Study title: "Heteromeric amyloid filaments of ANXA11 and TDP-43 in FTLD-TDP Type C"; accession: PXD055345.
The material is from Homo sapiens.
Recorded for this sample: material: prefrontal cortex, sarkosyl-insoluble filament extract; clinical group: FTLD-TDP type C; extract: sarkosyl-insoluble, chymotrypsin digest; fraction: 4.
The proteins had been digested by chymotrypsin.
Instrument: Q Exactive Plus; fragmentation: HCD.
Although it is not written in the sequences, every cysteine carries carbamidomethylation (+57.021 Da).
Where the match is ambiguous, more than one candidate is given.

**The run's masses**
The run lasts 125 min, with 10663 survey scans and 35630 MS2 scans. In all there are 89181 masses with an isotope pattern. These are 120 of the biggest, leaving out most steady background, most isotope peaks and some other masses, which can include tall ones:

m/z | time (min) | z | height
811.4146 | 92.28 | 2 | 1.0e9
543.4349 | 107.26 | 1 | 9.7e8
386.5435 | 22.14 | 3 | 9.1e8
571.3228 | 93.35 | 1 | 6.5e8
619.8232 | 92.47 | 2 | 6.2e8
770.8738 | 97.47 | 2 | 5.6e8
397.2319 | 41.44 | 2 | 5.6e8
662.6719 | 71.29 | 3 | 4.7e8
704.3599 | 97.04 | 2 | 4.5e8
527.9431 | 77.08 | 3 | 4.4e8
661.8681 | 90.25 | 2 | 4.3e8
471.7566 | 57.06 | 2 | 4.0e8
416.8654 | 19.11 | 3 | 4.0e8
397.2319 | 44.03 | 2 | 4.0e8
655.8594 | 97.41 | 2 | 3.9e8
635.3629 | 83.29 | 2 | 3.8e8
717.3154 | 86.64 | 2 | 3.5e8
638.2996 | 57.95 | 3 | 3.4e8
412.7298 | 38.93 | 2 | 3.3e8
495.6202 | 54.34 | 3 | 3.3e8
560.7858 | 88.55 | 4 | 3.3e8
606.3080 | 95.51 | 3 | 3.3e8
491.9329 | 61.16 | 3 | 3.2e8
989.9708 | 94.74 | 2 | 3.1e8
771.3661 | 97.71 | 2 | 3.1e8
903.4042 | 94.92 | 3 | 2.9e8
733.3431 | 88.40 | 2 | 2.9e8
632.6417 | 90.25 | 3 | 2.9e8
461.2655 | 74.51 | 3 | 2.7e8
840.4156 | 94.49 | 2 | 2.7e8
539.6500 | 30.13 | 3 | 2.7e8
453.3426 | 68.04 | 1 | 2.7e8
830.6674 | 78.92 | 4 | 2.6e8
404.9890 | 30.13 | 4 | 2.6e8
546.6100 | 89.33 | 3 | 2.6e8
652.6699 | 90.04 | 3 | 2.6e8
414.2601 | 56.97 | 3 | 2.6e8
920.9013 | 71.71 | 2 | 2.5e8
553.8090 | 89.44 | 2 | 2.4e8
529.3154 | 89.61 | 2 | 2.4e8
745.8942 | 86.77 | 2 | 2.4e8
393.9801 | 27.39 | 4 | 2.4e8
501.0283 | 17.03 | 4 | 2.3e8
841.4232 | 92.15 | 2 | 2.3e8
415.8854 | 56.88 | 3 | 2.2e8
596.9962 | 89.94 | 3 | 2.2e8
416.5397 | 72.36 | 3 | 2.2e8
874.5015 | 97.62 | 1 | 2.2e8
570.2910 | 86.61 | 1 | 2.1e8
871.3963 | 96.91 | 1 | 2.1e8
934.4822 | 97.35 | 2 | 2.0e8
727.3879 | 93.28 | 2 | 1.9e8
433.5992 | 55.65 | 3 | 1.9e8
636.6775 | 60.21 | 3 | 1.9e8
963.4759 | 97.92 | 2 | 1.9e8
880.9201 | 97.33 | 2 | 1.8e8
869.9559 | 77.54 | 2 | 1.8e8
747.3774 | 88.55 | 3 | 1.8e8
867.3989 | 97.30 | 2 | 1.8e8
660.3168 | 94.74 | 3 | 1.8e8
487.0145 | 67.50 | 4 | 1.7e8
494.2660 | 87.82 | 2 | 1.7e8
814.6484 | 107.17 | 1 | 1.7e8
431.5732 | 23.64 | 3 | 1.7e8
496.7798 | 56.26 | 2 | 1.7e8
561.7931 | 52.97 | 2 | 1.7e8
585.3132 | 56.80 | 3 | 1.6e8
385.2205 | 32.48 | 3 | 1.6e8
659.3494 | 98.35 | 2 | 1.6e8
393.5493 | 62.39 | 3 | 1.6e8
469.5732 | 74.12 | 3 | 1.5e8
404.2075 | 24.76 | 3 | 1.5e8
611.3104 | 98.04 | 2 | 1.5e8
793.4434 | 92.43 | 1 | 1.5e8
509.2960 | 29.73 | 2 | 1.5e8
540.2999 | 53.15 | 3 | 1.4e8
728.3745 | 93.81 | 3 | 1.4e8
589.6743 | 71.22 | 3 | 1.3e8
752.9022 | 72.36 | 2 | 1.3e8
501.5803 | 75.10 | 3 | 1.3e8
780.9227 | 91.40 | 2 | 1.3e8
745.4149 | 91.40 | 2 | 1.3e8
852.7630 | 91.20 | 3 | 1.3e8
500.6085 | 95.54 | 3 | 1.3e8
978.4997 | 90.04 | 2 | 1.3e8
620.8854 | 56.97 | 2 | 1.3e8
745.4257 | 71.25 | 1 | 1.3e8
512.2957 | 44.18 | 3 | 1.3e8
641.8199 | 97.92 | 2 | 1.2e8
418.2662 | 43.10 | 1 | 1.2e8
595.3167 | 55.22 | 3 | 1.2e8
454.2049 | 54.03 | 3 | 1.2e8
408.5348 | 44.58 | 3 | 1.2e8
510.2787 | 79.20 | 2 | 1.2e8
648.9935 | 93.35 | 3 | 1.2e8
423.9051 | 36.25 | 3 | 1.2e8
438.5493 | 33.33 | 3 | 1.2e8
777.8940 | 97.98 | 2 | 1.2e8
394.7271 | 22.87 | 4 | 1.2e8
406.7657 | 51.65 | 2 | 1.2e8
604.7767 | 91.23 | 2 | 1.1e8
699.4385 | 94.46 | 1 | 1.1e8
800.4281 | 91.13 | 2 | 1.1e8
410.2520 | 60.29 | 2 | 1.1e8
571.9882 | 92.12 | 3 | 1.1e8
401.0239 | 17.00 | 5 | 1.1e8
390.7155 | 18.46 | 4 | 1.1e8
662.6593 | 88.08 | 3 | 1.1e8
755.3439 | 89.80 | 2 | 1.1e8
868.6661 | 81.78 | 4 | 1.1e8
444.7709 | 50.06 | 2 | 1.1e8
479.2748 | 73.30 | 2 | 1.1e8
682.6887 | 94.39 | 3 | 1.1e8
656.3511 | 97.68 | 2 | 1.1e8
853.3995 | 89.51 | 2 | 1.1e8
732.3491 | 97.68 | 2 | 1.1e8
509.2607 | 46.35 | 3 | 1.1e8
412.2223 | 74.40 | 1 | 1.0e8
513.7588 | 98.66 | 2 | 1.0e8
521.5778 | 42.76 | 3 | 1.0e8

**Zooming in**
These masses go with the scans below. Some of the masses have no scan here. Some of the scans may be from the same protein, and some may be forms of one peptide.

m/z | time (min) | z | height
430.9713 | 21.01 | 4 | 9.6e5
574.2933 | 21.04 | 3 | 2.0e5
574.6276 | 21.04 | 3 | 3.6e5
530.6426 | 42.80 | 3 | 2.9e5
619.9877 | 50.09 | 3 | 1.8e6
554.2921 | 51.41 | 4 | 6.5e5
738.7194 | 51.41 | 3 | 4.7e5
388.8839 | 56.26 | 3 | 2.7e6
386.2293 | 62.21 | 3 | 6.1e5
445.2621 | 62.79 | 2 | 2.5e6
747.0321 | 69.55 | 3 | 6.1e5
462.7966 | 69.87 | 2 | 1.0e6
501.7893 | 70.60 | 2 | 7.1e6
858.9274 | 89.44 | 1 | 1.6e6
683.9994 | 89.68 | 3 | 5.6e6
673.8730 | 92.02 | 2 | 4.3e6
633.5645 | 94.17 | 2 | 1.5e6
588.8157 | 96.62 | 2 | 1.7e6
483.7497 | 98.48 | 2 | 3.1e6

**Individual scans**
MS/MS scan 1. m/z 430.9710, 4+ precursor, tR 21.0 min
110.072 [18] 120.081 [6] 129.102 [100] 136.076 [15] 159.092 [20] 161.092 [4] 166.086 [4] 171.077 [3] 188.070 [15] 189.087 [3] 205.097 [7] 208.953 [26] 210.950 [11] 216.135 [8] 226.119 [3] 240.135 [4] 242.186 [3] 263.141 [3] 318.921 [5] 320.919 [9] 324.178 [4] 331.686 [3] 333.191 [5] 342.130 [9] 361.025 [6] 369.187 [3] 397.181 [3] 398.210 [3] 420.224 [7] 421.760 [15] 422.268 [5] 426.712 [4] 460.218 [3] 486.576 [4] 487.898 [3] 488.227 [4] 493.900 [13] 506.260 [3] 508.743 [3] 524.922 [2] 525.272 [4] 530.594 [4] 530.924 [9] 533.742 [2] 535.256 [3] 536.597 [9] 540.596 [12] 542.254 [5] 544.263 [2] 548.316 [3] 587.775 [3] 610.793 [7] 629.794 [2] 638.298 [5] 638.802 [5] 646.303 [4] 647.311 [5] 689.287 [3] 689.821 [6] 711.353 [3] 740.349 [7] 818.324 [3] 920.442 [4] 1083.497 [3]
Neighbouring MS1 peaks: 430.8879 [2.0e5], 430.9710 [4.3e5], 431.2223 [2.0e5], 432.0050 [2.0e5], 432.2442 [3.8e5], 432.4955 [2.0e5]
Possible peptides:
* IKTSAHYEENKSKW - 0.99
Protein: Cytoplasmic FMR1-interacting protein 2 (CYFIP2, Q96F07)
What each peak is:
110.072 [18](Imm-H) 120.081 [6](?) 129.102 [100](?) 136.076 [15](Imm-Y) 159.092 [20](Imm-W) 161.092 [4](?) 166.086 [4](?) 171.077 [3](?) 188.070 [15](?) 189.087 [3](?) 205.097 [7](y1) 208.953 [26](?) 210.950 [11](?) 216.135 [8](?) 226.119 [3](?) 240.135 [4](?) 242.186 [3](b2) 263.141 [3](?) 318.921 [5](?) 320.919 [9](?) 324.178 [4](?) 331.686 [3](y5++) 333.191 [5](y2) 342.130 [9](?) 361.025 [6](?) 369.187 [3](?) 397.181 [3](TSAH internal) 398.210 [3](?) 420.224 [7](y3) 421.760 [15](?) 422.268 [5](?) 426.712 [4](prec-NH3++++) 460.218 [3](y11+++) 486.576 [4](?) 487.898 [3](?) 488.227 [4](?) 493.900 [13](y12+++) 506.260 [3](b13+++) 508.743 [3](?) 524.922 [2](?) 525.272 [4](?) 530.594 [4](?) 530.924 [9](?) 533.742 [2](y8-NH3++) 535.256 [3](?) 536.597 [9](y13+++) 540.596 [12](?) 542.254 [5](y8++) 544.263 [2](?) 548.316 [3](y4) 587.775 [3](?) 610.793 [7](y9++) 629.794 [2](?) 638.298 [5](?) 638.802 [5](?) 646.303 [4](y10++) 647.311 [5](?) 689.287 [3](?) 689.821 [6](y11++) 711.353 [3](?) 740.349 [7](y12++) 818.324 [3](?) 920.442 [4](y7) 1083.497 [3](y8)

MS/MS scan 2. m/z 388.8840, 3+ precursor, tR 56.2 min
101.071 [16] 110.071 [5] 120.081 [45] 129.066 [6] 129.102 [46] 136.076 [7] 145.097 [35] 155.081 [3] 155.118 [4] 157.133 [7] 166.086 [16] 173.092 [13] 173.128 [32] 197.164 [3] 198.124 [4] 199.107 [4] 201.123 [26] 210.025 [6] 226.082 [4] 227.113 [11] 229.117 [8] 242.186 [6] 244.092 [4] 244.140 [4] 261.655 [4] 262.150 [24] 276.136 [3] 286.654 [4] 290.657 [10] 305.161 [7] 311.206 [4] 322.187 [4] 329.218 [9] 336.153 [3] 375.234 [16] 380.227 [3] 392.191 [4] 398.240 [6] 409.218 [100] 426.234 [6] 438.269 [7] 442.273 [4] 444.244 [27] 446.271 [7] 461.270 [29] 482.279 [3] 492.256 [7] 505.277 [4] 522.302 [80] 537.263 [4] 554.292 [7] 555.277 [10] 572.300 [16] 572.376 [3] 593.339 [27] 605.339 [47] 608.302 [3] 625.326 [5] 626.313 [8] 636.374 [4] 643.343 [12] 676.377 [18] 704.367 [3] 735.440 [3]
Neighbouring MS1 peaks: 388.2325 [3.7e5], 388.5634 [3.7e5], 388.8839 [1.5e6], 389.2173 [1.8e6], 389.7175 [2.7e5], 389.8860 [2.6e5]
Possible peptides:
* KSLDQAISRF - 0.99
Protein: Cytoplasmic FMR1-interacting protein 2 (CYFIP2, Q96F07)
What each peak is:
101.071 [16](Imm-Q) 110.071 [5](?) 120.081 [45](Imm-F) 129.066 [6](?) 129.102 [46](?) 136.076 [7](?) 145.097 [35](?) 155.081 [3](?) 155.118 [4](?) 157.133 [7](?) 166.086 [16](y1) 173.092 [13](?) 173.128 [32](SL-CO internal) 197.164 [3](?) 198.124 [4](b2-H2O) 199.107 [4](b2-NH3) 201.123 [26](SL internal) 210.025 [6](?) 226.082 [4](?) 227.113 [11](?) 229.117 [8](LD internal) 242.186 [6](?) 244.092 [4](DQ internal) 244.140 [4](SR internal) 261.655 [4](y4++) 262.150 [24](?) 276.136 [3](?) 286.654 [4](b5++) 290.657 [10](?) 305.161 [7](y2-NH3) 311.206 [4](b3-H2O) 322.187 [4](y2) 329.218 [9](b3) 336.153 [3](?) 375.234 [16](?) 380.227 [3](?) 392.191 [4](y3-NH3) 398.240 [6](?) 409.218 [100](y3) 426.234 [6](b4-H2O) 438.269 [7](?) 442.273 [4](?) 444.244 [27](b4) 446.271 [7](?) 461.270 [29](?) 482.279 [3](?) 492.256 [7](?) 505.277 [4](y4-NH3) 522.302 [80](y4) 537.263 [4](?) 554.292 [7](b5-H2O) 555.277 [10](b5-NH3) 572.300 [16](b5) 572.376 [3](?) 593.339 [27](y5) 605.339 [47](?) 608.302 [3](?) 625.326 [5](b6-H2O) 626.313 [8](b6-NH3) 636.374 [4](?) 643.343 [12](b6) 676.377 [18](?) 704.367 [3](y6-NH3) 735.440 [3](?)

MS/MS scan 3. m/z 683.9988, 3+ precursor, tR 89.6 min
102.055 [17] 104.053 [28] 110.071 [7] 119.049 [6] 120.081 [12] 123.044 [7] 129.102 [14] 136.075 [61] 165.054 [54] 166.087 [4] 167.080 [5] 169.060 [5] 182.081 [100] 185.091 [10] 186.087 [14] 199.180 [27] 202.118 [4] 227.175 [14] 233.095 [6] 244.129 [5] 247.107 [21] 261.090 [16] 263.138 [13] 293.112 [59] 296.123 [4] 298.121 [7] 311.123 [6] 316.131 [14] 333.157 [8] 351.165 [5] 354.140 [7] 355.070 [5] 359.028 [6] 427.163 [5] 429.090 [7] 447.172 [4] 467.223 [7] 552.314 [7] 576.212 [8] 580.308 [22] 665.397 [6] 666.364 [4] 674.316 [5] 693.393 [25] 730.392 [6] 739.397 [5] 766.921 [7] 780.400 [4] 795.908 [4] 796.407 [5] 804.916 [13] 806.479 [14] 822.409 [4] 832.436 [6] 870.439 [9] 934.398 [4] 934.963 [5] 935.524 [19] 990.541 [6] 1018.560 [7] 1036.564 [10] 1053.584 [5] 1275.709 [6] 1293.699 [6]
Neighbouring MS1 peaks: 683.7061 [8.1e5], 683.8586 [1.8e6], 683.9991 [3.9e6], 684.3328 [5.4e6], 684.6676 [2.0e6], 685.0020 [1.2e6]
Possible peptides:
* ILTDHILETKEPSMMEY - 0.99
Protein: Cytoplasmic FMR1-interacting protein 2 (CYFIP2, Q96F07)
What each peak is:
102.055 [17](Imm-E) 104.053 [28](Imm-M) 110.071 [7](Imm-H) 119.049 [6](?) 120.081 [12](?) 123.044 [7](?) 129.102 [14](?) 136.075 [61](Imm-Y) 165.054 [54](?) 166.087 [4](?) 167.080 [5](PS-H2O internal) 169.060 [5](?) 182.081 [100](y1) 185.091 [10](PS internal) 186.087 [14](?) 199.180 [27](a2) 202.118 [4](?) 227.175 [14](b2) 233.095 [6](ME-CO internal) 244.129 [5](?) 247.107 [21](?) 261.090 [16](ME internal) 263.138 [13](?) 293.112 [59](y2-H2O) 296.123 [4](?) 298.121 [7](PSM-H2O internal) 311.123 [6](y2) 316.131 [14](PSM internal) 333.157 [8](?) 351.165 [5](?) 354.140 [7](TDH internal) 355.070 [5](?) 359.028 [6](?) 427.163 [5](?) 429.090 [7](?) 447.172 [4](PSMM internal) 467.223 [7](LTDH internal) 552.314 [7](a5) 576.212 [8](PSMME internal) 580.308 [22](b5) 665.397 [6](a6) 666.364 [4](?) 674.316 [5](?) 693.393 [25](b6) 730.392 [6](b13-H2O++) 739.397 [5](b13++) 766.921 [7](?) 780.400 [4](?) 795.908 [4](b14-H2O++) 796.407 [5](b14-NH3++) 804.916 [13](b14++) 806.479 [14](b7) 822.409 [4](?) 832.436 [6](?) 870.439 [9](b15++) 934.398 [4](?) 934.963 [5](b16++) 935.524 [19](b8) 990.541 [6](?) 1018.560 [7](b9-H2O) 1036.564 [10](b9) 1053.584 [5](?) 1275.709 [6](?) 1293.699 [6](b11)

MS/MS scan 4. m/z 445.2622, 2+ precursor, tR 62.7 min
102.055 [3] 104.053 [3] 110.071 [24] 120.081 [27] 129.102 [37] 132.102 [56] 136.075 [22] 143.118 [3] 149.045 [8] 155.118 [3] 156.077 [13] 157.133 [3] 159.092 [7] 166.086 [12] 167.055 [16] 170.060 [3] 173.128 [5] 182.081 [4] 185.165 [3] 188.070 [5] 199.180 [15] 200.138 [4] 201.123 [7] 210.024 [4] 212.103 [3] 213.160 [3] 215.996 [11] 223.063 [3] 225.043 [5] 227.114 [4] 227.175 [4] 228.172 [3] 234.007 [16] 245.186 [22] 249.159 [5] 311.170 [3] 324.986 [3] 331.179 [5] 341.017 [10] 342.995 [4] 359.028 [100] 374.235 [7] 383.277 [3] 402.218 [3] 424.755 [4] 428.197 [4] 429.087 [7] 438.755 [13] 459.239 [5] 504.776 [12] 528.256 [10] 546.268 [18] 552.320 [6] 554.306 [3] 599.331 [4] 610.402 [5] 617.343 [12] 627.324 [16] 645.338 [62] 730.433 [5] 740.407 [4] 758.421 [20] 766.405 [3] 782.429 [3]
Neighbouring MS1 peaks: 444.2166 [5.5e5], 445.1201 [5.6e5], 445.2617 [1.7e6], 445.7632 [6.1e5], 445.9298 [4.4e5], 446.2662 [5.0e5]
Possible peptides:
* KAMAGSVLL - 0.99
Protein: Cytoplasmic FMR1-interacting protein 2 (CYFIP2, Q96F07)
What each peak is:
102.055 [3](?) 104.053 [3](Imm-M) 110.071 [24](?) 120.081 [27](?) 129.102 [37](?) 132.102 [56](y1) 136.075 [22](?) 143.118 [3](?) 149.045 [8](?) 155.118 [3](?) 156.077 [13](?) 157.133 [3](?) 159.092 [7](?) 166.086 [12](?) 167.055 [16](?) 170.060 [3](?) 173.128 [5](?) 182.081 [4](?) 185.165 [3](?) 188.070 [5](?) 199.180 [15](?) 200.138 [4](b2) 201.123 [7](?) 210.024 [4](?) 212.103 [3](?) 213.160 [3](?) 215.996 [11](?) 223.063 [3](?) 225.043 [5](?) 227.114 [4](?) 227.175 [4](y2-H2O) 228.172 [3](?) 234.007 [16](?) 245.186 [22](y2) 249.159 [5](?) 311.170 [3](?) 324.986 [3](?) 331.179 [5](b3) 341.017 [10](?) 342.995 [4](?) 359.028 [100](?) 374.235 [7](?) 383.277 [3](?) 402.218 [3](b4) 424.755 [4](?) 428.197 [4](?) 429.087 [7](?) 438.755 [13](?) 459.239 [5](b5) 504.776 [12](?) 528.256 [10](b6-H2O) 546.268 [18](b6) 552.320 [6](?) 554.306 [3](?) 599.331 [4](?) 610.402 [5](?) 617.343 [12](a7) 627.324 [16](b7-H2O) 645.338 [62](b7) 730.433 [5](?) 740.407 [4](b8-H2O) 758.421 [20](b8) 766.405 [3](?) 782.429 [3](?)

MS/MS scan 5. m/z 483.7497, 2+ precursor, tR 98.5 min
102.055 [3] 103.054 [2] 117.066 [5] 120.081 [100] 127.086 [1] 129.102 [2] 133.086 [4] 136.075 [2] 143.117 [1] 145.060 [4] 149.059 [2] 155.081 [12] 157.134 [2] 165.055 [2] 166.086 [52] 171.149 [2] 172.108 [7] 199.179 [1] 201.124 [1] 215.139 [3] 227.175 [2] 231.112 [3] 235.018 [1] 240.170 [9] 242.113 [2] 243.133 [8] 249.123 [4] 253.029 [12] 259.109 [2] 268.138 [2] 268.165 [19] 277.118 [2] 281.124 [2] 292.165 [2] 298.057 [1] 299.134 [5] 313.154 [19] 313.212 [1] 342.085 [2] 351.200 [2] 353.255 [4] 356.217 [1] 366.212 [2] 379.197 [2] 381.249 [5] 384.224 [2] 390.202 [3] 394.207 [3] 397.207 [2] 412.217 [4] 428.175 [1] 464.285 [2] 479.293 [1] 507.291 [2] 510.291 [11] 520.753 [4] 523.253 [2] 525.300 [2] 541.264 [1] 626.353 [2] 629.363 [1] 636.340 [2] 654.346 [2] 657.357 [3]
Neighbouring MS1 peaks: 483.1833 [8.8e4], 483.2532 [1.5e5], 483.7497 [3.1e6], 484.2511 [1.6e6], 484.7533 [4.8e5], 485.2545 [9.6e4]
Possible peptides:
* GSPGILEFF - 0.99
Protein: Cytoplasmic FMR1-interacting protein 2 (CYFIP2, Q96F07) (or a close relative)
What each peak is:
102.055 [3](Imm-E) 103.054 [2](?) 117.066 [5](a2) 120.081 [100](Imm-F) 127.086 [1](PG-CO internal) 129.102 [2](?) 133.086 [4](?) 136.075 [2](?) 143.117 [1](?) 145.060 [4](b2) 149.059 [2](?) 155.081 [12](PG internal) 157.134 [2](?) 165.055 [2](?) 166.086 [52](y1) 171.149 [2](?) 172.108 [7](?) 199.179 [1](IL-CO internal) 201.124 [1](?) 215.139 [3](LE-CO internal) 227.175 [2](IL internal) 231.112 [3](?) 235.018 [1](?) 240.170 [9](?) 242.113 [2](b3) 243.133 [8](LE internal) 249.123 [4](EF-CO internal) 253.029 [12](?) 259.109 [2](EF-H2O internal) 268.138 [2](?) 268.165 [19](PGI internal) 277.118 [2](EF internal) 281.124 [2](b4-H2O) 292.165 [2](?) 298.057 [1](?) 299.134 [5](b4) 313.154 [19](y2) 313.212 [1](?) 342.085 [2](?) 351.200 [2](?) 353.255 [4](?) 356.217 [1](ILE internal) 366.212 [2](?) 379.197 [2](?) 381.249 [5](PGIL internal) 384.224 [2](a5) 390.202 [3](LEF internal) 394.207 [3](b5-H2O) 397.207 [2](?) 412.217 [4](b5) 428.175 [1](?) 464.285 [2](?) 479.293 [1](?) 507.291 [2](b6-H2O) 510.291 [11](PGILE internal) 520.753 [4](?) 523.253 [2](?) 525.300 [2](b6) 541.264 [1](?) 626.353 [2](a7) 629.363 [1](?) 636.340 [2](b7-H2O) 654.346 [2](b7) 657.357 [3](PGILEF internal)

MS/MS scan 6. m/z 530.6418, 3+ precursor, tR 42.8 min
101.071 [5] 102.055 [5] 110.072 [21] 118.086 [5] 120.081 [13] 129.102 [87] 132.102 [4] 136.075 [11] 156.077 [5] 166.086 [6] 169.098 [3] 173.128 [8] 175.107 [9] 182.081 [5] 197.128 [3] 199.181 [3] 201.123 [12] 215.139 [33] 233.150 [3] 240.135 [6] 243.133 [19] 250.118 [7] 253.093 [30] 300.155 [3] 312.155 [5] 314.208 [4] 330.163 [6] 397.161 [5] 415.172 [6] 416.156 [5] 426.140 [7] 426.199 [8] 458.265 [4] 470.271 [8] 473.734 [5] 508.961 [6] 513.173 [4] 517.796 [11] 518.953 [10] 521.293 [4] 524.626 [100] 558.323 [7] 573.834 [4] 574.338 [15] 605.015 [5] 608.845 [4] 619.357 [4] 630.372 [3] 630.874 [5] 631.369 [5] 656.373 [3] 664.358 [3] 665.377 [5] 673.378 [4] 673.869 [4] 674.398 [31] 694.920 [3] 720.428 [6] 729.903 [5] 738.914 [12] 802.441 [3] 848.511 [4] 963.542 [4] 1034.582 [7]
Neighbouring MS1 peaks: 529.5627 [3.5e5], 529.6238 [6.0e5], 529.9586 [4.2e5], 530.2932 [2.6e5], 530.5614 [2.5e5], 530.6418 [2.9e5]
Possible peptides:
* LESLIADKSGSKKTL - 0.99
Protein: Cytoplasmic FMR1-interacting protein 2 (CYFIP2, Q96F07) (or a close relative)
What each peak is:
101.071 [5](?) 102.055 [5](Imm-E) 110.072 [21](?) 118.086 [5](?) 120.081 [13](?) 129.102 [87](?) 132.102 [4](y1) 136.075 [11](?) 156.077 [5](?) 166.086 [6](?) 169.098 [3](?) 173.128 [8](?) 175.107 [9](?) 182.081 [5](?) 197.128 [3](?) 199.181 [3](?) 201.123 [12](?) 215.139 [33](a2) 233.150 [3](y2) 240.135 [6](?) 243.133 [19](b2) 250.118 [7](?) 253.093 [30](?) 300.155 [3](IAD internal) 312.155 [5](b3-H2O) 314.208 [4](SLI internal) 330.163 [6](b3) 397.161 [5](?) 415.172 [6](?) 416.156 [5](?) 426.140 [7](?) 426.199 [8](?) 458.265 [4](?) 470.271 [8](?) 473.734 [5](?) 508.961 [6](?) 513.173 [4](?) 517.796 [11](y10++) 518.953 [10](?) 521.293 [4](?) 524.626 [100](?) 558.323 [7](?) 573.834 [4](?) 574.338 [15](y11++) 605.015 [5](?) 608.845 [4](?) 619.357 [4](?) 630.372 [3](?) 630.874 [5](y12++) 631.369 [5](?) 656.373 [3](?) 664.358 [3](?) 665.377 [5](y13-H2O++) 673.378 [4](?) 673.869 [4](?) 674.398 [31](y13++) 694.920 [3](?) 720.428 [6](y7) 729.903 [5](b14++) 738.914 [12](y14++) 802.441 [3](?) 848.511 [4](y8) 963.542 [4](y9) 1034.582 [7](y10)

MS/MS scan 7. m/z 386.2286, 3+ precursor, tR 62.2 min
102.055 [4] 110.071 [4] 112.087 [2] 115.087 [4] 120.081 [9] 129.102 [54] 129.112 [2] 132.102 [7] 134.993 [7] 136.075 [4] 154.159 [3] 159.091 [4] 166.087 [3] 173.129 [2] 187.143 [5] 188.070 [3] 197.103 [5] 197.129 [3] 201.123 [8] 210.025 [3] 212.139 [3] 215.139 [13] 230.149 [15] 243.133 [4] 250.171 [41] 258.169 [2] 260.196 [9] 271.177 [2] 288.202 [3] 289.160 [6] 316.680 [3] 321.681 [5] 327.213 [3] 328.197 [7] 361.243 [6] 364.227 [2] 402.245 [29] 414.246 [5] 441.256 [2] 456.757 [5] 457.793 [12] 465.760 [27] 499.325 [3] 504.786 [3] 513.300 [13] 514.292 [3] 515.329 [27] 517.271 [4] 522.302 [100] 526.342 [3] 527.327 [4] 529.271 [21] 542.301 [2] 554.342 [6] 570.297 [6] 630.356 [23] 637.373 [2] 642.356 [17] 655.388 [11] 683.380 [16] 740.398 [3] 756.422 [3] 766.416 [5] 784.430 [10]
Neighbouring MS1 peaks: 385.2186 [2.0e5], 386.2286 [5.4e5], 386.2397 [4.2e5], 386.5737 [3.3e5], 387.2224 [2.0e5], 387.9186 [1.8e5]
Possible peptides:
* LGRSIDLNRL - 0.90
Protein: Cytoplasmic FMR1-interacting protein 2 (CYFIP2, Q96F07) (or a close relative)
What each peak is:
102.055 [4](?) 110.071 [4](?) 112.087 [2](Imm-R-NH3) 115.087 [4](?) 120.081 [9](?) 129.102 [54](?) 129.112 [2](Imm-R) 132.102 [7](y1) 134.993 [7](?) 136.075 [4](?) 154.159 [3](?) 159.091 [4](?) 166.087 [3](?) 173.129 [2](?) 187.143 [5](?) 188.070 [3](?) 197.103 [5](?) 197.129 [3](?) 201.123 [8](?) 210.025 [3](?) 212.139 [3](?) 215.139 [13](?) 230.149 [15](?) 243.133 [4](?) 250.171 [41](?) 258.169 [2](y4++) 260.196 [9](?) 271.177 [2](y2-NH3) 288.202 [3](y2) 289.160 [6](?) 316.680 [3](?) 321.681 [5](b6++) 327.213 [3](b3) 328.197 [7](?) 361.243 [6](?) 364.227 [2](?) 402.245 [29](y3) 414.246 [5](b4) 441.256 [2](?) 456.757 [5](?) 457.793 [12](?) 465.760 [27](?) 499.325 [3](?) 504.786 [3](b9-NH3++) 513.300 [13](b9++) 514.292 [3](?) 515.329 [27](y4) 517.271 [4](?) 522.302 [100](y9++) 526.342 [3](?) 527.327 [4](b5) 529.271 [21](?) 542.301 [2](?) 554.342 [6](?) 570.297 [6](?) 630.356 [23](y5) 637.373 [2](?) 642.356 [17](b6) 655.388 [11](?) 683.380 [16](?) 740.398 [3](?) 756.422 [3](?) 766.416 [5](?) 784.430 [10](?)

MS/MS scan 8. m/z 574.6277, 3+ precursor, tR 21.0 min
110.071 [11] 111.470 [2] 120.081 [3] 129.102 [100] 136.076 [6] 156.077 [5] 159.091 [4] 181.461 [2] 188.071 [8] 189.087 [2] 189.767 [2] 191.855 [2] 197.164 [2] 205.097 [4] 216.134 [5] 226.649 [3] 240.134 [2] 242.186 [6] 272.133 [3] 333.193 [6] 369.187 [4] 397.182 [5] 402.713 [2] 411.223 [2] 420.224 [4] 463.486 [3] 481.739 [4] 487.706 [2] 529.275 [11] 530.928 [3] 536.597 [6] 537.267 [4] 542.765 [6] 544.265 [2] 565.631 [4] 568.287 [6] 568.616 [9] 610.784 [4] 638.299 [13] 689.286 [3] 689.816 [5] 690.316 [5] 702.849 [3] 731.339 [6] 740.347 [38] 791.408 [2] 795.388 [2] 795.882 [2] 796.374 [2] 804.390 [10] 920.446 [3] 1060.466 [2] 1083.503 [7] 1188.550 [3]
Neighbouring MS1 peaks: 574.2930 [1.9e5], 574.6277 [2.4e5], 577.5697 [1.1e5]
Possible peptides:
* IKTSAHYEENKSKW picked at isotope +1 - 0.99
Protein: Cytoplasmic FMR1-interacting protein 2 (CYFIP2, Q96F07)
What each peak is:
110.071 [11](Imm-H) 111.470 [2](?) 120.081 [3](?) 129.102 [100](?) 136.076 [6](Imm-Y) 156.077 [5](?) 159.091 [4](Imm-W) 181.461 [2](?) 188.071 [8](?) 189.087 [2](?) 189.767 [2](?) 191.855 [2](?) 197.164 [2](?) 205.097 [4](y1) 216.134 [5](?) 226.649 [3](?) 240.134 [2](?) 242.186 [6](b2) 272.133 [3](?) 333.193 [6](y2) 369.187 [4](?) 397.182 [5](TSAH internal) 402.713 [2](?) 411.223 [2](?) 420.224 [4](y3) 463.486 [3](?) 481.739 [4](?) 487.706 [2](?) 529.275 [11](?) 530.928 [3](?) 536.597 [6](y13+++) 537.267 [4](?) 542.765 [6](?) 544.265 [2](?) 565.631 [4](?) 568.287 [6](prec-H2O+++) 568.616 [9](prec-NH3+++) 610.784 [4](y9++) 638.299 [13](?) 689.286 [3](?) 689.816 [5](y11++) 690.316 [5](y11++ iso1) 702.849 [3](?) 731.339 [6](y12-H2O++) 740.347 [38](y12++) 791.408 [2](y6) 795.388 [2](y13-H2O++) 795.882 [2](y13-NH3++) 796.374 [2](?) 804.390 [10](y13++) 920.446 [3](y7) 1060.466 [2](?) 1083.503 [7](y8) 1188.550 [3](?)

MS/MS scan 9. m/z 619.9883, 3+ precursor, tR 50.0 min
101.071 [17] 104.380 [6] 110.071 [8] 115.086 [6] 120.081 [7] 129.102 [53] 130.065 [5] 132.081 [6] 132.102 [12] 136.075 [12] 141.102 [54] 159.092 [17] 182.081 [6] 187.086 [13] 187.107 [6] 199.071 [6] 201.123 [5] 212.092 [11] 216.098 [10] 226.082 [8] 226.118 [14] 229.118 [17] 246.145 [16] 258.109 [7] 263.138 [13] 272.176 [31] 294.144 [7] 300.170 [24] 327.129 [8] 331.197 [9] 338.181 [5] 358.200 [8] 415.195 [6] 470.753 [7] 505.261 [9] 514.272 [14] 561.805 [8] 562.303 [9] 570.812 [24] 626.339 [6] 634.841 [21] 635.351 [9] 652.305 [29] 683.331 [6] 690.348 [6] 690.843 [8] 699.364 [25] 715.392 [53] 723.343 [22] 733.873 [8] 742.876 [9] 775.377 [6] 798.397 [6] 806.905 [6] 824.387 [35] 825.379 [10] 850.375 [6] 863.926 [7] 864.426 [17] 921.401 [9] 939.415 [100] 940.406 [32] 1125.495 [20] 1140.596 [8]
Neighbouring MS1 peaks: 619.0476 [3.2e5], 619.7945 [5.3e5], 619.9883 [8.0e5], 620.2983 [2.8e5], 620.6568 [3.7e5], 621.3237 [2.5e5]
Possible peptides:
* LRKMADPQSIQESQNL - 0.99
Protein: Cytoplasmic FMR1-interacting protein 2 (CYFIP2, Q96F07) (or a close relative)
What each peak is:
101.071 [17](Imm-Q) 104.380 [6](?) 110.071 [8](?) 115.086 [6](?) 120.081 [7](?) 129.102 [53](?) 130.065 [5](?) 132.081 [6](?) 132.102 [12](y1) 136.075 [12](?) 141.102 [54](?) 159.092 [17](?) 182.081 [6](?) 187.086 [13](?) 187.107 [6](?) 199.071 [6](?) 201.123 [5](?) 212.092 [11](?) 216.098 [10](?) 226.082 [8](?) 226.118 [14](?) 229.118 [17](y2-NH3) 246.145 [16](y2) 258.109 [7](?) 263.138 [13](?) 272.176 [31](?) 294.144 [7](?) 300.170 [24](?) 327.129 [8](?) 331.197 [9](?) 338.181 [5](?) 358.200 [8](b6++) 415.195 [6](?) 470.753 [7](b8++) 505.261 [9](b9-H2O++) 514.272 [14](b9++) 561.805 [8](b10-H2O++) 562.303 [9](b10-NH3++) 570.812 [24](b10++) 626.339 [6](?) 634.841 [21](b11++) 635.351 [9](?) 652.305 [29](?) 683.331 [6](PQSIQE internal) 690.348 [6](b12-H2O++) 690.843 [8](b12-NH3++) 699.364 [25](b12++) 715.392 [53](b6) 723.343 [22](?) 733.873 [8](b13-H2O++) 742.876 [9](b13++) 775.377 [6](?) 798.397 [6](b14-NH3++) 806.905 [6](b14++) 824.387 [35](?) 825.379 [10](?) 850.375 [6](?) 863.926 [7](b15++) 864.426 [17](y15-NH3++) 921.401 [9](?) 939.415 [100](?) 940.406 [32](?) 1125.495 [20](?) 1140.596 [8](?)

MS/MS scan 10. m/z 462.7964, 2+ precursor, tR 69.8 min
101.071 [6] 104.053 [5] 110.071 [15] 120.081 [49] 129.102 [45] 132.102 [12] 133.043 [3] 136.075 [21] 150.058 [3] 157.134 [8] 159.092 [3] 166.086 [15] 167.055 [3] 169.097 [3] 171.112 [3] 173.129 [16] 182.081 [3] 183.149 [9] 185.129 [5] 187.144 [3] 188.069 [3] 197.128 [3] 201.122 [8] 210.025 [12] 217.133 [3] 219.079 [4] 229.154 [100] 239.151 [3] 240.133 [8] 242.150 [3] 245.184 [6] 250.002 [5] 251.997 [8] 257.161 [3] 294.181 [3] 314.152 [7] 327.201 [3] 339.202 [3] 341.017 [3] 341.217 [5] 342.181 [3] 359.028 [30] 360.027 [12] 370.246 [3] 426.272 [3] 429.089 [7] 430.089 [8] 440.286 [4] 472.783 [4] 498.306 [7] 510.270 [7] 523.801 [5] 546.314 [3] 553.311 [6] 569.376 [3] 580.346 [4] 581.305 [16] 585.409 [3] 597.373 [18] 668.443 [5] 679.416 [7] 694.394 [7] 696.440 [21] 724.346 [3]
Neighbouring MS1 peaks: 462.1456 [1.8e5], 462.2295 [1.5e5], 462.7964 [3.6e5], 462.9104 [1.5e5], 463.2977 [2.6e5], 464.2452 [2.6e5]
Possible peptides:
* KQLQVVPL - 0.99
Protein: Cytoplasmic FMR1-interacting protein 2 (CYFIP2, Q96F07) (or a close relative)
What each peak is:
101.071 [6](Imm-Q) 104.053 [5](?) 110.071 [15](?) 120.081 [49](?) 129.102 [45](?) 132.102 [12](y1) 133.043 [3](?) 136.075 [21](?) 150.058 [3](?) 157.134 [8](?) 159.092 [3](?) 166.086 [15](?) 167.055 [3](?) 169.097 [3](?) 171.112 [3](?) 173.129 [16](?) 182.081 [3](?) 183.149 [9](?) 185.129 [5](?) 187.144 [3](?) 188.069 [3](?) 197.128 [3](?) 201.122 [8](?) 210.025 [12](?) 217.133 [3](?) 219.079 [4](?) 229.154 [100](y2) 239.151 [3](b2-H2O) 240.133 [8](b2-NH3) 242.150 [3](?) 245.184 [6](?) 250.002 [5](?) 251.997 [8](?) 257.161 [3](b2) 294.181 [3](?) 314.152 [7](?) 327.201 [3](QVV internal) 339.202 [3](?) 341.017 [3](?) 341.217 [5](LQV internal) 342.181 [3](?) 359.028 [30](?) 360.027 [12](?) 370.246 [3](b3) 426.272 [3](?) 429.089 [7](?) 430.089 [8](?) 440.286 [4](LQVV internal) 472.783 [4](?) 498.306 [7](b4) 510.270 [7](?) 523.801 [5](?) 546.314 [3](?) 553.311 [6](?) 569.376 [3](a5) 580.346 [4](b5-NH3) 581.305 [16](?) 585.409 [3](?) 597.373 [18](b5) 668.443 [5](y6) 679.416 [7](b6-NH3) 694.394 [7](?) 696.440 [21](b6) 724.346 [3](?)

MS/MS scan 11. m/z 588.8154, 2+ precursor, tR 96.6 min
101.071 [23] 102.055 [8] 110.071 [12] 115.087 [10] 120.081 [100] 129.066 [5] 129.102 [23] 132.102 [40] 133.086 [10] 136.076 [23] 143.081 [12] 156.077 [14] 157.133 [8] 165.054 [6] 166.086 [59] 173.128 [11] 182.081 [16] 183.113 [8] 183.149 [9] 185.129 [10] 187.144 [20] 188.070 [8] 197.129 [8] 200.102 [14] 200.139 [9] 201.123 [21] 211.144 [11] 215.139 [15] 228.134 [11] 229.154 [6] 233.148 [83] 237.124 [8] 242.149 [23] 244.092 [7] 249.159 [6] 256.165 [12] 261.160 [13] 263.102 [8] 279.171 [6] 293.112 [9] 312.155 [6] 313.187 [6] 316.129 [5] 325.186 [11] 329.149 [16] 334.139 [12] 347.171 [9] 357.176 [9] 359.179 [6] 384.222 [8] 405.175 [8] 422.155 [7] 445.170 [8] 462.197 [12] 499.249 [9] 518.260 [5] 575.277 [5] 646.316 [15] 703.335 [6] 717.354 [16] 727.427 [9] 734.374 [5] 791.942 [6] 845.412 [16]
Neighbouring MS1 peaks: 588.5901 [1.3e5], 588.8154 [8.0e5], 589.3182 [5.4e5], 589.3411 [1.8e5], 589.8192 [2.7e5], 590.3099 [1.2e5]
Possible peptides:
* AALQDFAQVTL - 0.99
Protein: Cytoplasmic FMR1-interacting protein 2 (CYFIP2, Q96F07)
What each peak is:
101.071 [23](Imm-Q) 102.055 [8](?) 110.071 [12](?) 115.087 [10](a2) 120.081 [100](Imm-F) 129.066 [5](?) 129.102 [23](?) 132.102 [40](y1) 133.086 [10](?) 136.076 [23](?) 143.081 [12](b2) 156.077 [14](?) 157.133 [8](?) 165.054 [6](?) 166.086 [59](?) 173.128 [11](?) 182.081 [16](?) 183.113 [8](?) 183.149 [9](?) 185.129 [10](?) 187.144 [20](?) 188.070 [8](?) 197.129 [8](?) 200.102 [14](?) 200.139 [9](?) 201.123 [21](?) 211.144 [11](?) 215.139 [15](y2-H2O) 228.134 [11](?) 229.154 [6](?) 233.148 [83](y2) 237.124 [8](?) 242.149 [23](?) 244.092 [7](?) 249.159 [6](?) 256.165 [12](b3) 261.160 [13](?) 263.102 [8](?) 279.171 [6](?) 293.112 [9](?) 312.155 [6](?) 313.187 [6](ALQ internal) 316.129 [5](?) 325.186 [11](?) 329.149 [16](?) 334.139 [12](DFA internal) 347.171 [9](FAQ internal) 357.176 [9](LQD internal) 359.179 [6](?) 384.222 [8](b4) 405.175 [8](?) 422.155 [7](?) 445.170 [8](?) 462.197 [12](QDFA internal) 499.249 [9](b5) 518.260 [5](?) 575.277 [5](?) 646.316 [15](b6) 703.335 [6](?) 717.354 [16](b7) 727.427 [9](?) 734.374 [5](?) 791.942 [6](?) 845.412 [16](b8)

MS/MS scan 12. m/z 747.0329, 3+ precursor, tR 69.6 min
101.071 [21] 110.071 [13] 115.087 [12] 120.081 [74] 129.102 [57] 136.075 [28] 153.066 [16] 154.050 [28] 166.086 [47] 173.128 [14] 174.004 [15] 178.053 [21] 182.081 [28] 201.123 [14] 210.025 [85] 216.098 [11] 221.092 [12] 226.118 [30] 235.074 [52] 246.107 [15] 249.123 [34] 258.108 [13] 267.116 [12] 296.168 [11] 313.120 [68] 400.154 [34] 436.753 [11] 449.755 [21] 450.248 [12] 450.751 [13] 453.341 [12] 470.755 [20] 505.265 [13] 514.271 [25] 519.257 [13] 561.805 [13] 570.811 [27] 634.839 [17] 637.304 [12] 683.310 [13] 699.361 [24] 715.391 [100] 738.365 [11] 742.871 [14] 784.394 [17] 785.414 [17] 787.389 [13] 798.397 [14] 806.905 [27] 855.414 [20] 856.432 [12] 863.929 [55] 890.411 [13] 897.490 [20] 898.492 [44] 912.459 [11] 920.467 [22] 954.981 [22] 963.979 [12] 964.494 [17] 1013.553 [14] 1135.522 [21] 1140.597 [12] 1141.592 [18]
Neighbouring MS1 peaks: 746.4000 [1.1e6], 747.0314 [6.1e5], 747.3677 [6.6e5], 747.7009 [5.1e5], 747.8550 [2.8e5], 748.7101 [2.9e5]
Against scan 9, this peptide measures about 381.13 Da heavier. Shared peaks include scan 9's b8++, b9++, b10++, b11++, b12++, b13++, b14++ and b15++.
Possible peptides:
* LRKMADPQSIQESQNLSM(+15.99)F - 0.99
Protein: Cytoplasmic FMR1-interacting protein 2 (CYFIP2, Q96F07) (or a close relative)
What each peak is:
101.071 [21](Imm-Q) 110.071 [13](?) 115.087 [12](?) 120.081 [74](Imm-F) 129.102 [57](?) 136.075 [28](?) 153.066 [16](?) 154.050 [28](?) 166.086 [47](y1) 173.128 [14](SI-CO internal) 174.004 [15](?) 178.053 [21](?) 182.081 [28](?) 201.123 [14](SI internal) 210.025 [85](?) 216.098 [11](QS internal) 221.092 [12](?) 226.118 [30](PQ internal) 235.074 [52](SM(+15.99) internal) 246.107 [15](?) 249.123 [34](y2-CH4SO) 258.108 [13](QE internal) 267.116 [12](?) 296.168 [11](?) 313.120 [68](y2) 400.154 [34](y3) 436.753 [11](?) 449.755 [21](?) 450.248 [12](?) 450.751 [13](?) 453.341 [12](?) 470.755 [20](b8++) 505.265 [13](b9-H2O++) 514.271 [25](b9++) 519.257 [13](?) 561.805 [13](b10-H2O++) 570.811 [27](b10++) 634.839 [17](b11++) 637.304 [12](?) 683.310 [13](?) 699.361 [24](b12++) 715.391 [100](b6) 738.365 [11](?) 742.871 [14](b13++) 784.394 [17](?) 785.414 [17](?) 787.389 [13](?) 798.397 [14](b14-NH3++) 806.905 [27](b14++) 855.414 [20](b15-NH3++) 856.432 [12](?) 863.929 [55](b15++) 890.411 [13](?) 897.490 [20](?) 898.492 [44](?) 912.459 [11](?) 920.467 [22](b16++) 954.981 [22](b17-H2O++) 963.979 [12](b17++) 964.494 [17](?) 1013.553 [14](?) 1135.522 [21](?) 1140.597 [12](b10) 1141.592 [18](?)

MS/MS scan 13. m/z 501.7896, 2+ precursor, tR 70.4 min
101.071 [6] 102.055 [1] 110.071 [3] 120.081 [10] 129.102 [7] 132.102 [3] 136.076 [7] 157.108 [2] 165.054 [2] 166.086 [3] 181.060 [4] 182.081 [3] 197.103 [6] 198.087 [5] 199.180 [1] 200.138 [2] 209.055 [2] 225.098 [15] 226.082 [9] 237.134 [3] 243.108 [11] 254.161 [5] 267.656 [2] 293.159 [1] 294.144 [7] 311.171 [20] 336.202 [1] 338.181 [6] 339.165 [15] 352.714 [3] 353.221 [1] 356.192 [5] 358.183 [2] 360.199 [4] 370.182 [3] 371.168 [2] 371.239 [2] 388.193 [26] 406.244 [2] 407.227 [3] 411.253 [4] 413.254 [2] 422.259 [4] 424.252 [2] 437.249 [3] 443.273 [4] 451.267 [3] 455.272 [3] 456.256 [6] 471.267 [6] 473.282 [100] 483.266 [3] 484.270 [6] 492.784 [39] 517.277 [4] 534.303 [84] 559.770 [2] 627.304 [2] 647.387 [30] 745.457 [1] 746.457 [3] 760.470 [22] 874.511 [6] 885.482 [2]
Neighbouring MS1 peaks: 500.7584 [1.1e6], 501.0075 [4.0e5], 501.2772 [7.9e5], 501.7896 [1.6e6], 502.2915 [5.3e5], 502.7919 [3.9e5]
Possible peptides:
* QNILPRVY - 0.99
Protein: Cytoplasmic FMR1-interacting protein 2 (CYFIP2, Q96F07)
What each peak is:
101.071 [6](a1) 102.055 [1](?) 110.071 [3](?) 120.081 [10](?) 129.102 [7](?) 132.102 [3](?) 136.076 [7](Imm-Y) 157.108 [2](?) 165.054 [2](?) 166.086 [3](?) 181.060 [4](?) 182.081 [3](y1) 197.103 [6](?) 198.087 [5](?) 199.180 [1](?) 200.138 [2](?) 209.055 [2](?) 225.098 [15](b2-H2O) 226.082 [9](b2-NH3) 237.134 [3](?) 243.108 [11](b2) 254.161 [5](PR internal) 267.656 [2](y4++) 293.159 [1](?) 294.144 [7](?) 311.171 [20](?) 336.202 [1](?) 338.181 [6](b3-H2O) 339.165 [15](b3-NH3) 352.714 [3](b6-H2O++) 353.221 [1](?) 356.192 [5](b3) 358.183 [2](?) 360.199 [4](?) 370.182 [3](?) 371.168 [2](?) 371.239 [2](?) 388.193 [26](?) 406.244 [2](?) 407.227 [3](?) 411.253 [4](b7++) 413.254 [2](?) 422.259 [4](?) 424.252 [2](?) 437.249 [3](y3) 443.273 [4](?) 451.267 [3](b4-H2O) 455.272 [3](?) 456.256 [6](?) 471.267 [6](?) 473.282 [100](?) 483.266 [3](?) 484.270 [6](?) 492.784 [39](prec-H2O++) 517.277 [4](y4-NH3) 534.303 [84](y4) 559.770 [2](?) 627.304 [2](?) 647.387 [30](y5) 745.457 [1](?) 746.457 [3](?) 760.470 [22](y6) 874.511 [6](y7) 885.482 [2](?)

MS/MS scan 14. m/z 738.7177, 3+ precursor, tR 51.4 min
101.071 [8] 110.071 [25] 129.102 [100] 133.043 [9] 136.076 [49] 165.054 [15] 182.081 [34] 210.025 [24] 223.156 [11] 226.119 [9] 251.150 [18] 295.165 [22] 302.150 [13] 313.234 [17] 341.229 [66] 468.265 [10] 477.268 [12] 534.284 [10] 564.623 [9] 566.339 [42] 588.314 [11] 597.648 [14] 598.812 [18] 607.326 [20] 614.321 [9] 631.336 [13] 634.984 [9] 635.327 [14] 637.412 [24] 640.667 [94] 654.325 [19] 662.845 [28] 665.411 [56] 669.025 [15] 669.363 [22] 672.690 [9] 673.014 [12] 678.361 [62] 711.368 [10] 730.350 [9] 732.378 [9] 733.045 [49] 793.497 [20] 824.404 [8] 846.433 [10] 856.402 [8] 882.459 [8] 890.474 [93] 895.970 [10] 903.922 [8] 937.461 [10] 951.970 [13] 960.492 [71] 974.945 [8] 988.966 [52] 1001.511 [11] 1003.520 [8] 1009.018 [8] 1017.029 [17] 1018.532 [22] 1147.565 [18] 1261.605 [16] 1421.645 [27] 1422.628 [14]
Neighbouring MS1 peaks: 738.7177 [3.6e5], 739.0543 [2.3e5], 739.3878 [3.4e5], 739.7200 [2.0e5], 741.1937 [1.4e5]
Possible peptides:
* RAIPQVKCNEQPNRVEIY - 0.99
Protein: Cytoplasmic FMR1-interacting protein 2 (CYFIP2, Q96F07) (or a close relative)
What each peak is:
101.071 [8](Imm-Q) 110.071 [25](?) 129.102 [100](?) 133.043 [9](Imm-C(cam)) 136.076 [49](Imm-Y) 165.054 [15](?) 182.081 [34](y1) 210.025 [24](?) 223.156 [11](?) 226.119 [9](PQ internal) 251.150 [18](?) 295.165 [22](y2) 302.150 [13](?) 313.234 [17](a3) 341.229 [66](b3) 468.265 [10](b8-H2O++) 477.268 [12](b8++) 534.284 [10](b9++) 564.623 [9](?) 566.339 [42](b5) 588.314 [11](?) 597.648 [14](?) 598.812 [18](b10++) 607.326 [20](?) 614.321 [9](?) 631.336 [13](?) 634.984 [9](?) 635.327 [14](?) 637.412 [24](a6) 640.667 [94](?) 654.325 [19](b11-NH3++) 662.845 [28](b11++) 665.411 [56](b6) 669.025 [15](?) 669.363 [22](?) 672.690 [9](?) 673.014 [12](?) 678.361 [62](?) 711.368 [10](b12++) 730.350 [9](?) 732.378 [9](?) 733.045 [49](prec-NH3+++) 793.497 [20](b7) 824.404 [8](?) 846.433 [10](b14++) 856.402 [8](?) 882.459 [8](?) 890.474 [93](y7) 895.970 [10](b15++) 903.922 [8](?) 937.461 [10](y15++) 951.970 [13](b16-NH3++) 960.492 [71](b16++) 974.945 [8](?) 988.966 [52](?) 1001.511 [11](y8-NH3) 1003.520 [8](?) 1009.018 [8](?) 1017.029 [17](b17++) 1018.532 [22](y8) 1147.565 [18](y9) 1261.605 [16](y10) 1421.645 [27](y11) 1422.628 [14](?)

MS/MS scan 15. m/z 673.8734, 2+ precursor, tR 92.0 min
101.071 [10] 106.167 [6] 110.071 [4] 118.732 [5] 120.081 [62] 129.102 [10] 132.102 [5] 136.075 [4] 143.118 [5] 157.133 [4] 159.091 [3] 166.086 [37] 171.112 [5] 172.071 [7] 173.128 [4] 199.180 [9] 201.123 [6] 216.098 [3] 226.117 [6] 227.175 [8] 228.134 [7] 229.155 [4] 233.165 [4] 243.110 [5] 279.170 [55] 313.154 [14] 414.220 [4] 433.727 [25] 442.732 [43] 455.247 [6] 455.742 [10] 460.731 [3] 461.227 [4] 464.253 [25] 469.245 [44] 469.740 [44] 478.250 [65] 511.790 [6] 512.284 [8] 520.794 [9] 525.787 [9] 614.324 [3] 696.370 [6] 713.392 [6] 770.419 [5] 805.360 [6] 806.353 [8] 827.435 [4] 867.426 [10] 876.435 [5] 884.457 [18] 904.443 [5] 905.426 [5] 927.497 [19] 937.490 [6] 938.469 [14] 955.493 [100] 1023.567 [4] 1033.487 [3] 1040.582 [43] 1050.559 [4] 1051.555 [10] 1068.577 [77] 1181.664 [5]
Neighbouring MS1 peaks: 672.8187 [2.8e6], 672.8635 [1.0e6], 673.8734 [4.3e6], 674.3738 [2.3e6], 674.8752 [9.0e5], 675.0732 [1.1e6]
Possible peptides:
* QSLREVGNAILF - 0.99
Protein: Cytoplasmic FMR1-interacting protein 2 (CYFIP2, Q96F07)
What each peak is:
101.071 [10](a1) 106.167 [6](?) 110.071 [4](?) 118.732 [5](?) 120.081 [62](Imm-F) 129.102 [10](?) 132.102 [5](?) 136.075 [4](?) 143.118 [5](?) 157.133 [4](?) 159.091 [3](?) 166.086 [37](y1) 171.112 [5](?) 172.071 [7](GN internal) 173.128 [4](SL-CO internal) 199.180 [9](IL-CO internal) 201.123 [6](SL internal) 216.098 [3](b2) 226.117 [6](?) 227.175 [8](IL internal) 228.134 [7](?) 229.155 [4](?) 233.165 [4](?) 243.110 [5](GNA internal) 279.170 [55](y2) 313.154 [14](?) 414.220 [4](?) 433.727 [25](b8-H2O++) 442.732 [43](b8++) 455.247 [6](?) 455.742 [10](?) 460.731 [3](?) 461.227 [4](?) 464.253 [25](?) 469.245 [44](b9-H2O++) 469.740 [44](b9-NH3++) 478.250 [65](b9++) 511.790 [6](?) 512.284 [8](?) 520.794 [9](?) 525.787 [9](b10-H2O++) 614.324 [3](b5) 696.370 [6](b6-NH3) 713.392 [6](b6) 770.419 [5](b7) 805.360 [6](?) 806.353 [8](?) 827.435 [4](?) 867.426 [10](b8-NH3) 876.435 [5](?) 884.457 [18](b8) 904.443 [5](?) 905.426 [5](?) 927.497 [19](a9) 937.490 [6](b9-H2O) 938.469 [14](b9-NH3) 955.493 [100](b9) 1023.567 [4](?) 1033.487 [3](?) 1040.582 [43](a10) 1050.559 [4](b10-H2O) 1051.555 [10](b10-NH3) 1068.577 [77](b10) 1181.664 [5](b11)

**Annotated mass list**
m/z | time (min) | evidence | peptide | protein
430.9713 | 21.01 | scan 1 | IKTSAHYEENKSKW | CYFIP2
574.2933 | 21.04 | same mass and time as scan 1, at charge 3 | IKTSAHYEENKSKW | CYFIP2
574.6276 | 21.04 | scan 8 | IKTSAHYEENKSKW picked at isotope +1 | CYFIP2
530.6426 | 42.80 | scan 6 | LESLIADKSGSKKTL | CYFIP2 (or a close relative)
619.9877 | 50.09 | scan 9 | LRKMADPQSIQESQNL | CYFIP2 (or a close relative)
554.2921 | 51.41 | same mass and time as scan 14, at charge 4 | RAIPQVKCNEQPNRVEIY | CYFIP2 (or a close relative)
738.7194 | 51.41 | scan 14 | RAIPQVKCNEQPNRVEIY | CYFIP2 (or a close relative)
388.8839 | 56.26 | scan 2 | KSLDQAISRF | CYFIP2
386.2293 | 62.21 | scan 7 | LGRSIDLNRL | CYFIP2 (or a close relative)
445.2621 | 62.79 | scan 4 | KAMAGSVLL | CYFIP2
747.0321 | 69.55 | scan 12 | LRKMADPQSIQESQNLSM(+15.99)F | CYFIP2 (or a close relative)
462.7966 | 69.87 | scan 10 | KQLQVVPL | CYFIP2 (or a close relative)
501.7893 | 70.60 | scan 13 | QNILPRVY | CYFIP2
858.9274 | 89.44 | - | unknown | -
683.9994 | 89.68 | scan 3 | ILTDHILETKEPSMMEY | CYFIP2
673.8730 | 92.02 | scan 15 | QSLREVGNAILF | CYFIP2
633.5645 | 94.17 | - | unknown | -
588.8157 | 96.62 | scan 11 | AALQDFAQVTL | CYFIP2
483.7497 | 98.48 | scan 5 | GSPGILEFF | CYFIP2 (or a close relative)

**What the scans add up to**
- Scans 1, 2, 3, 4, 5, 6, 7, 8, 9, 10, 11, 12, 13, 14 and 15: 14 peptides of Cytoplasmic FMR1-interacting protein 2 (CYFIP2, Q96F07). These scans cover residues 91-108, 195-213, 300-307, 319-332, 481-491, 590-604, 671-687, 739-747, 782-791, 802-811, 992-1000, 1019-1030 and 1053-1060 of its 1278 residues. 7 of the peptides could also come from a close relative.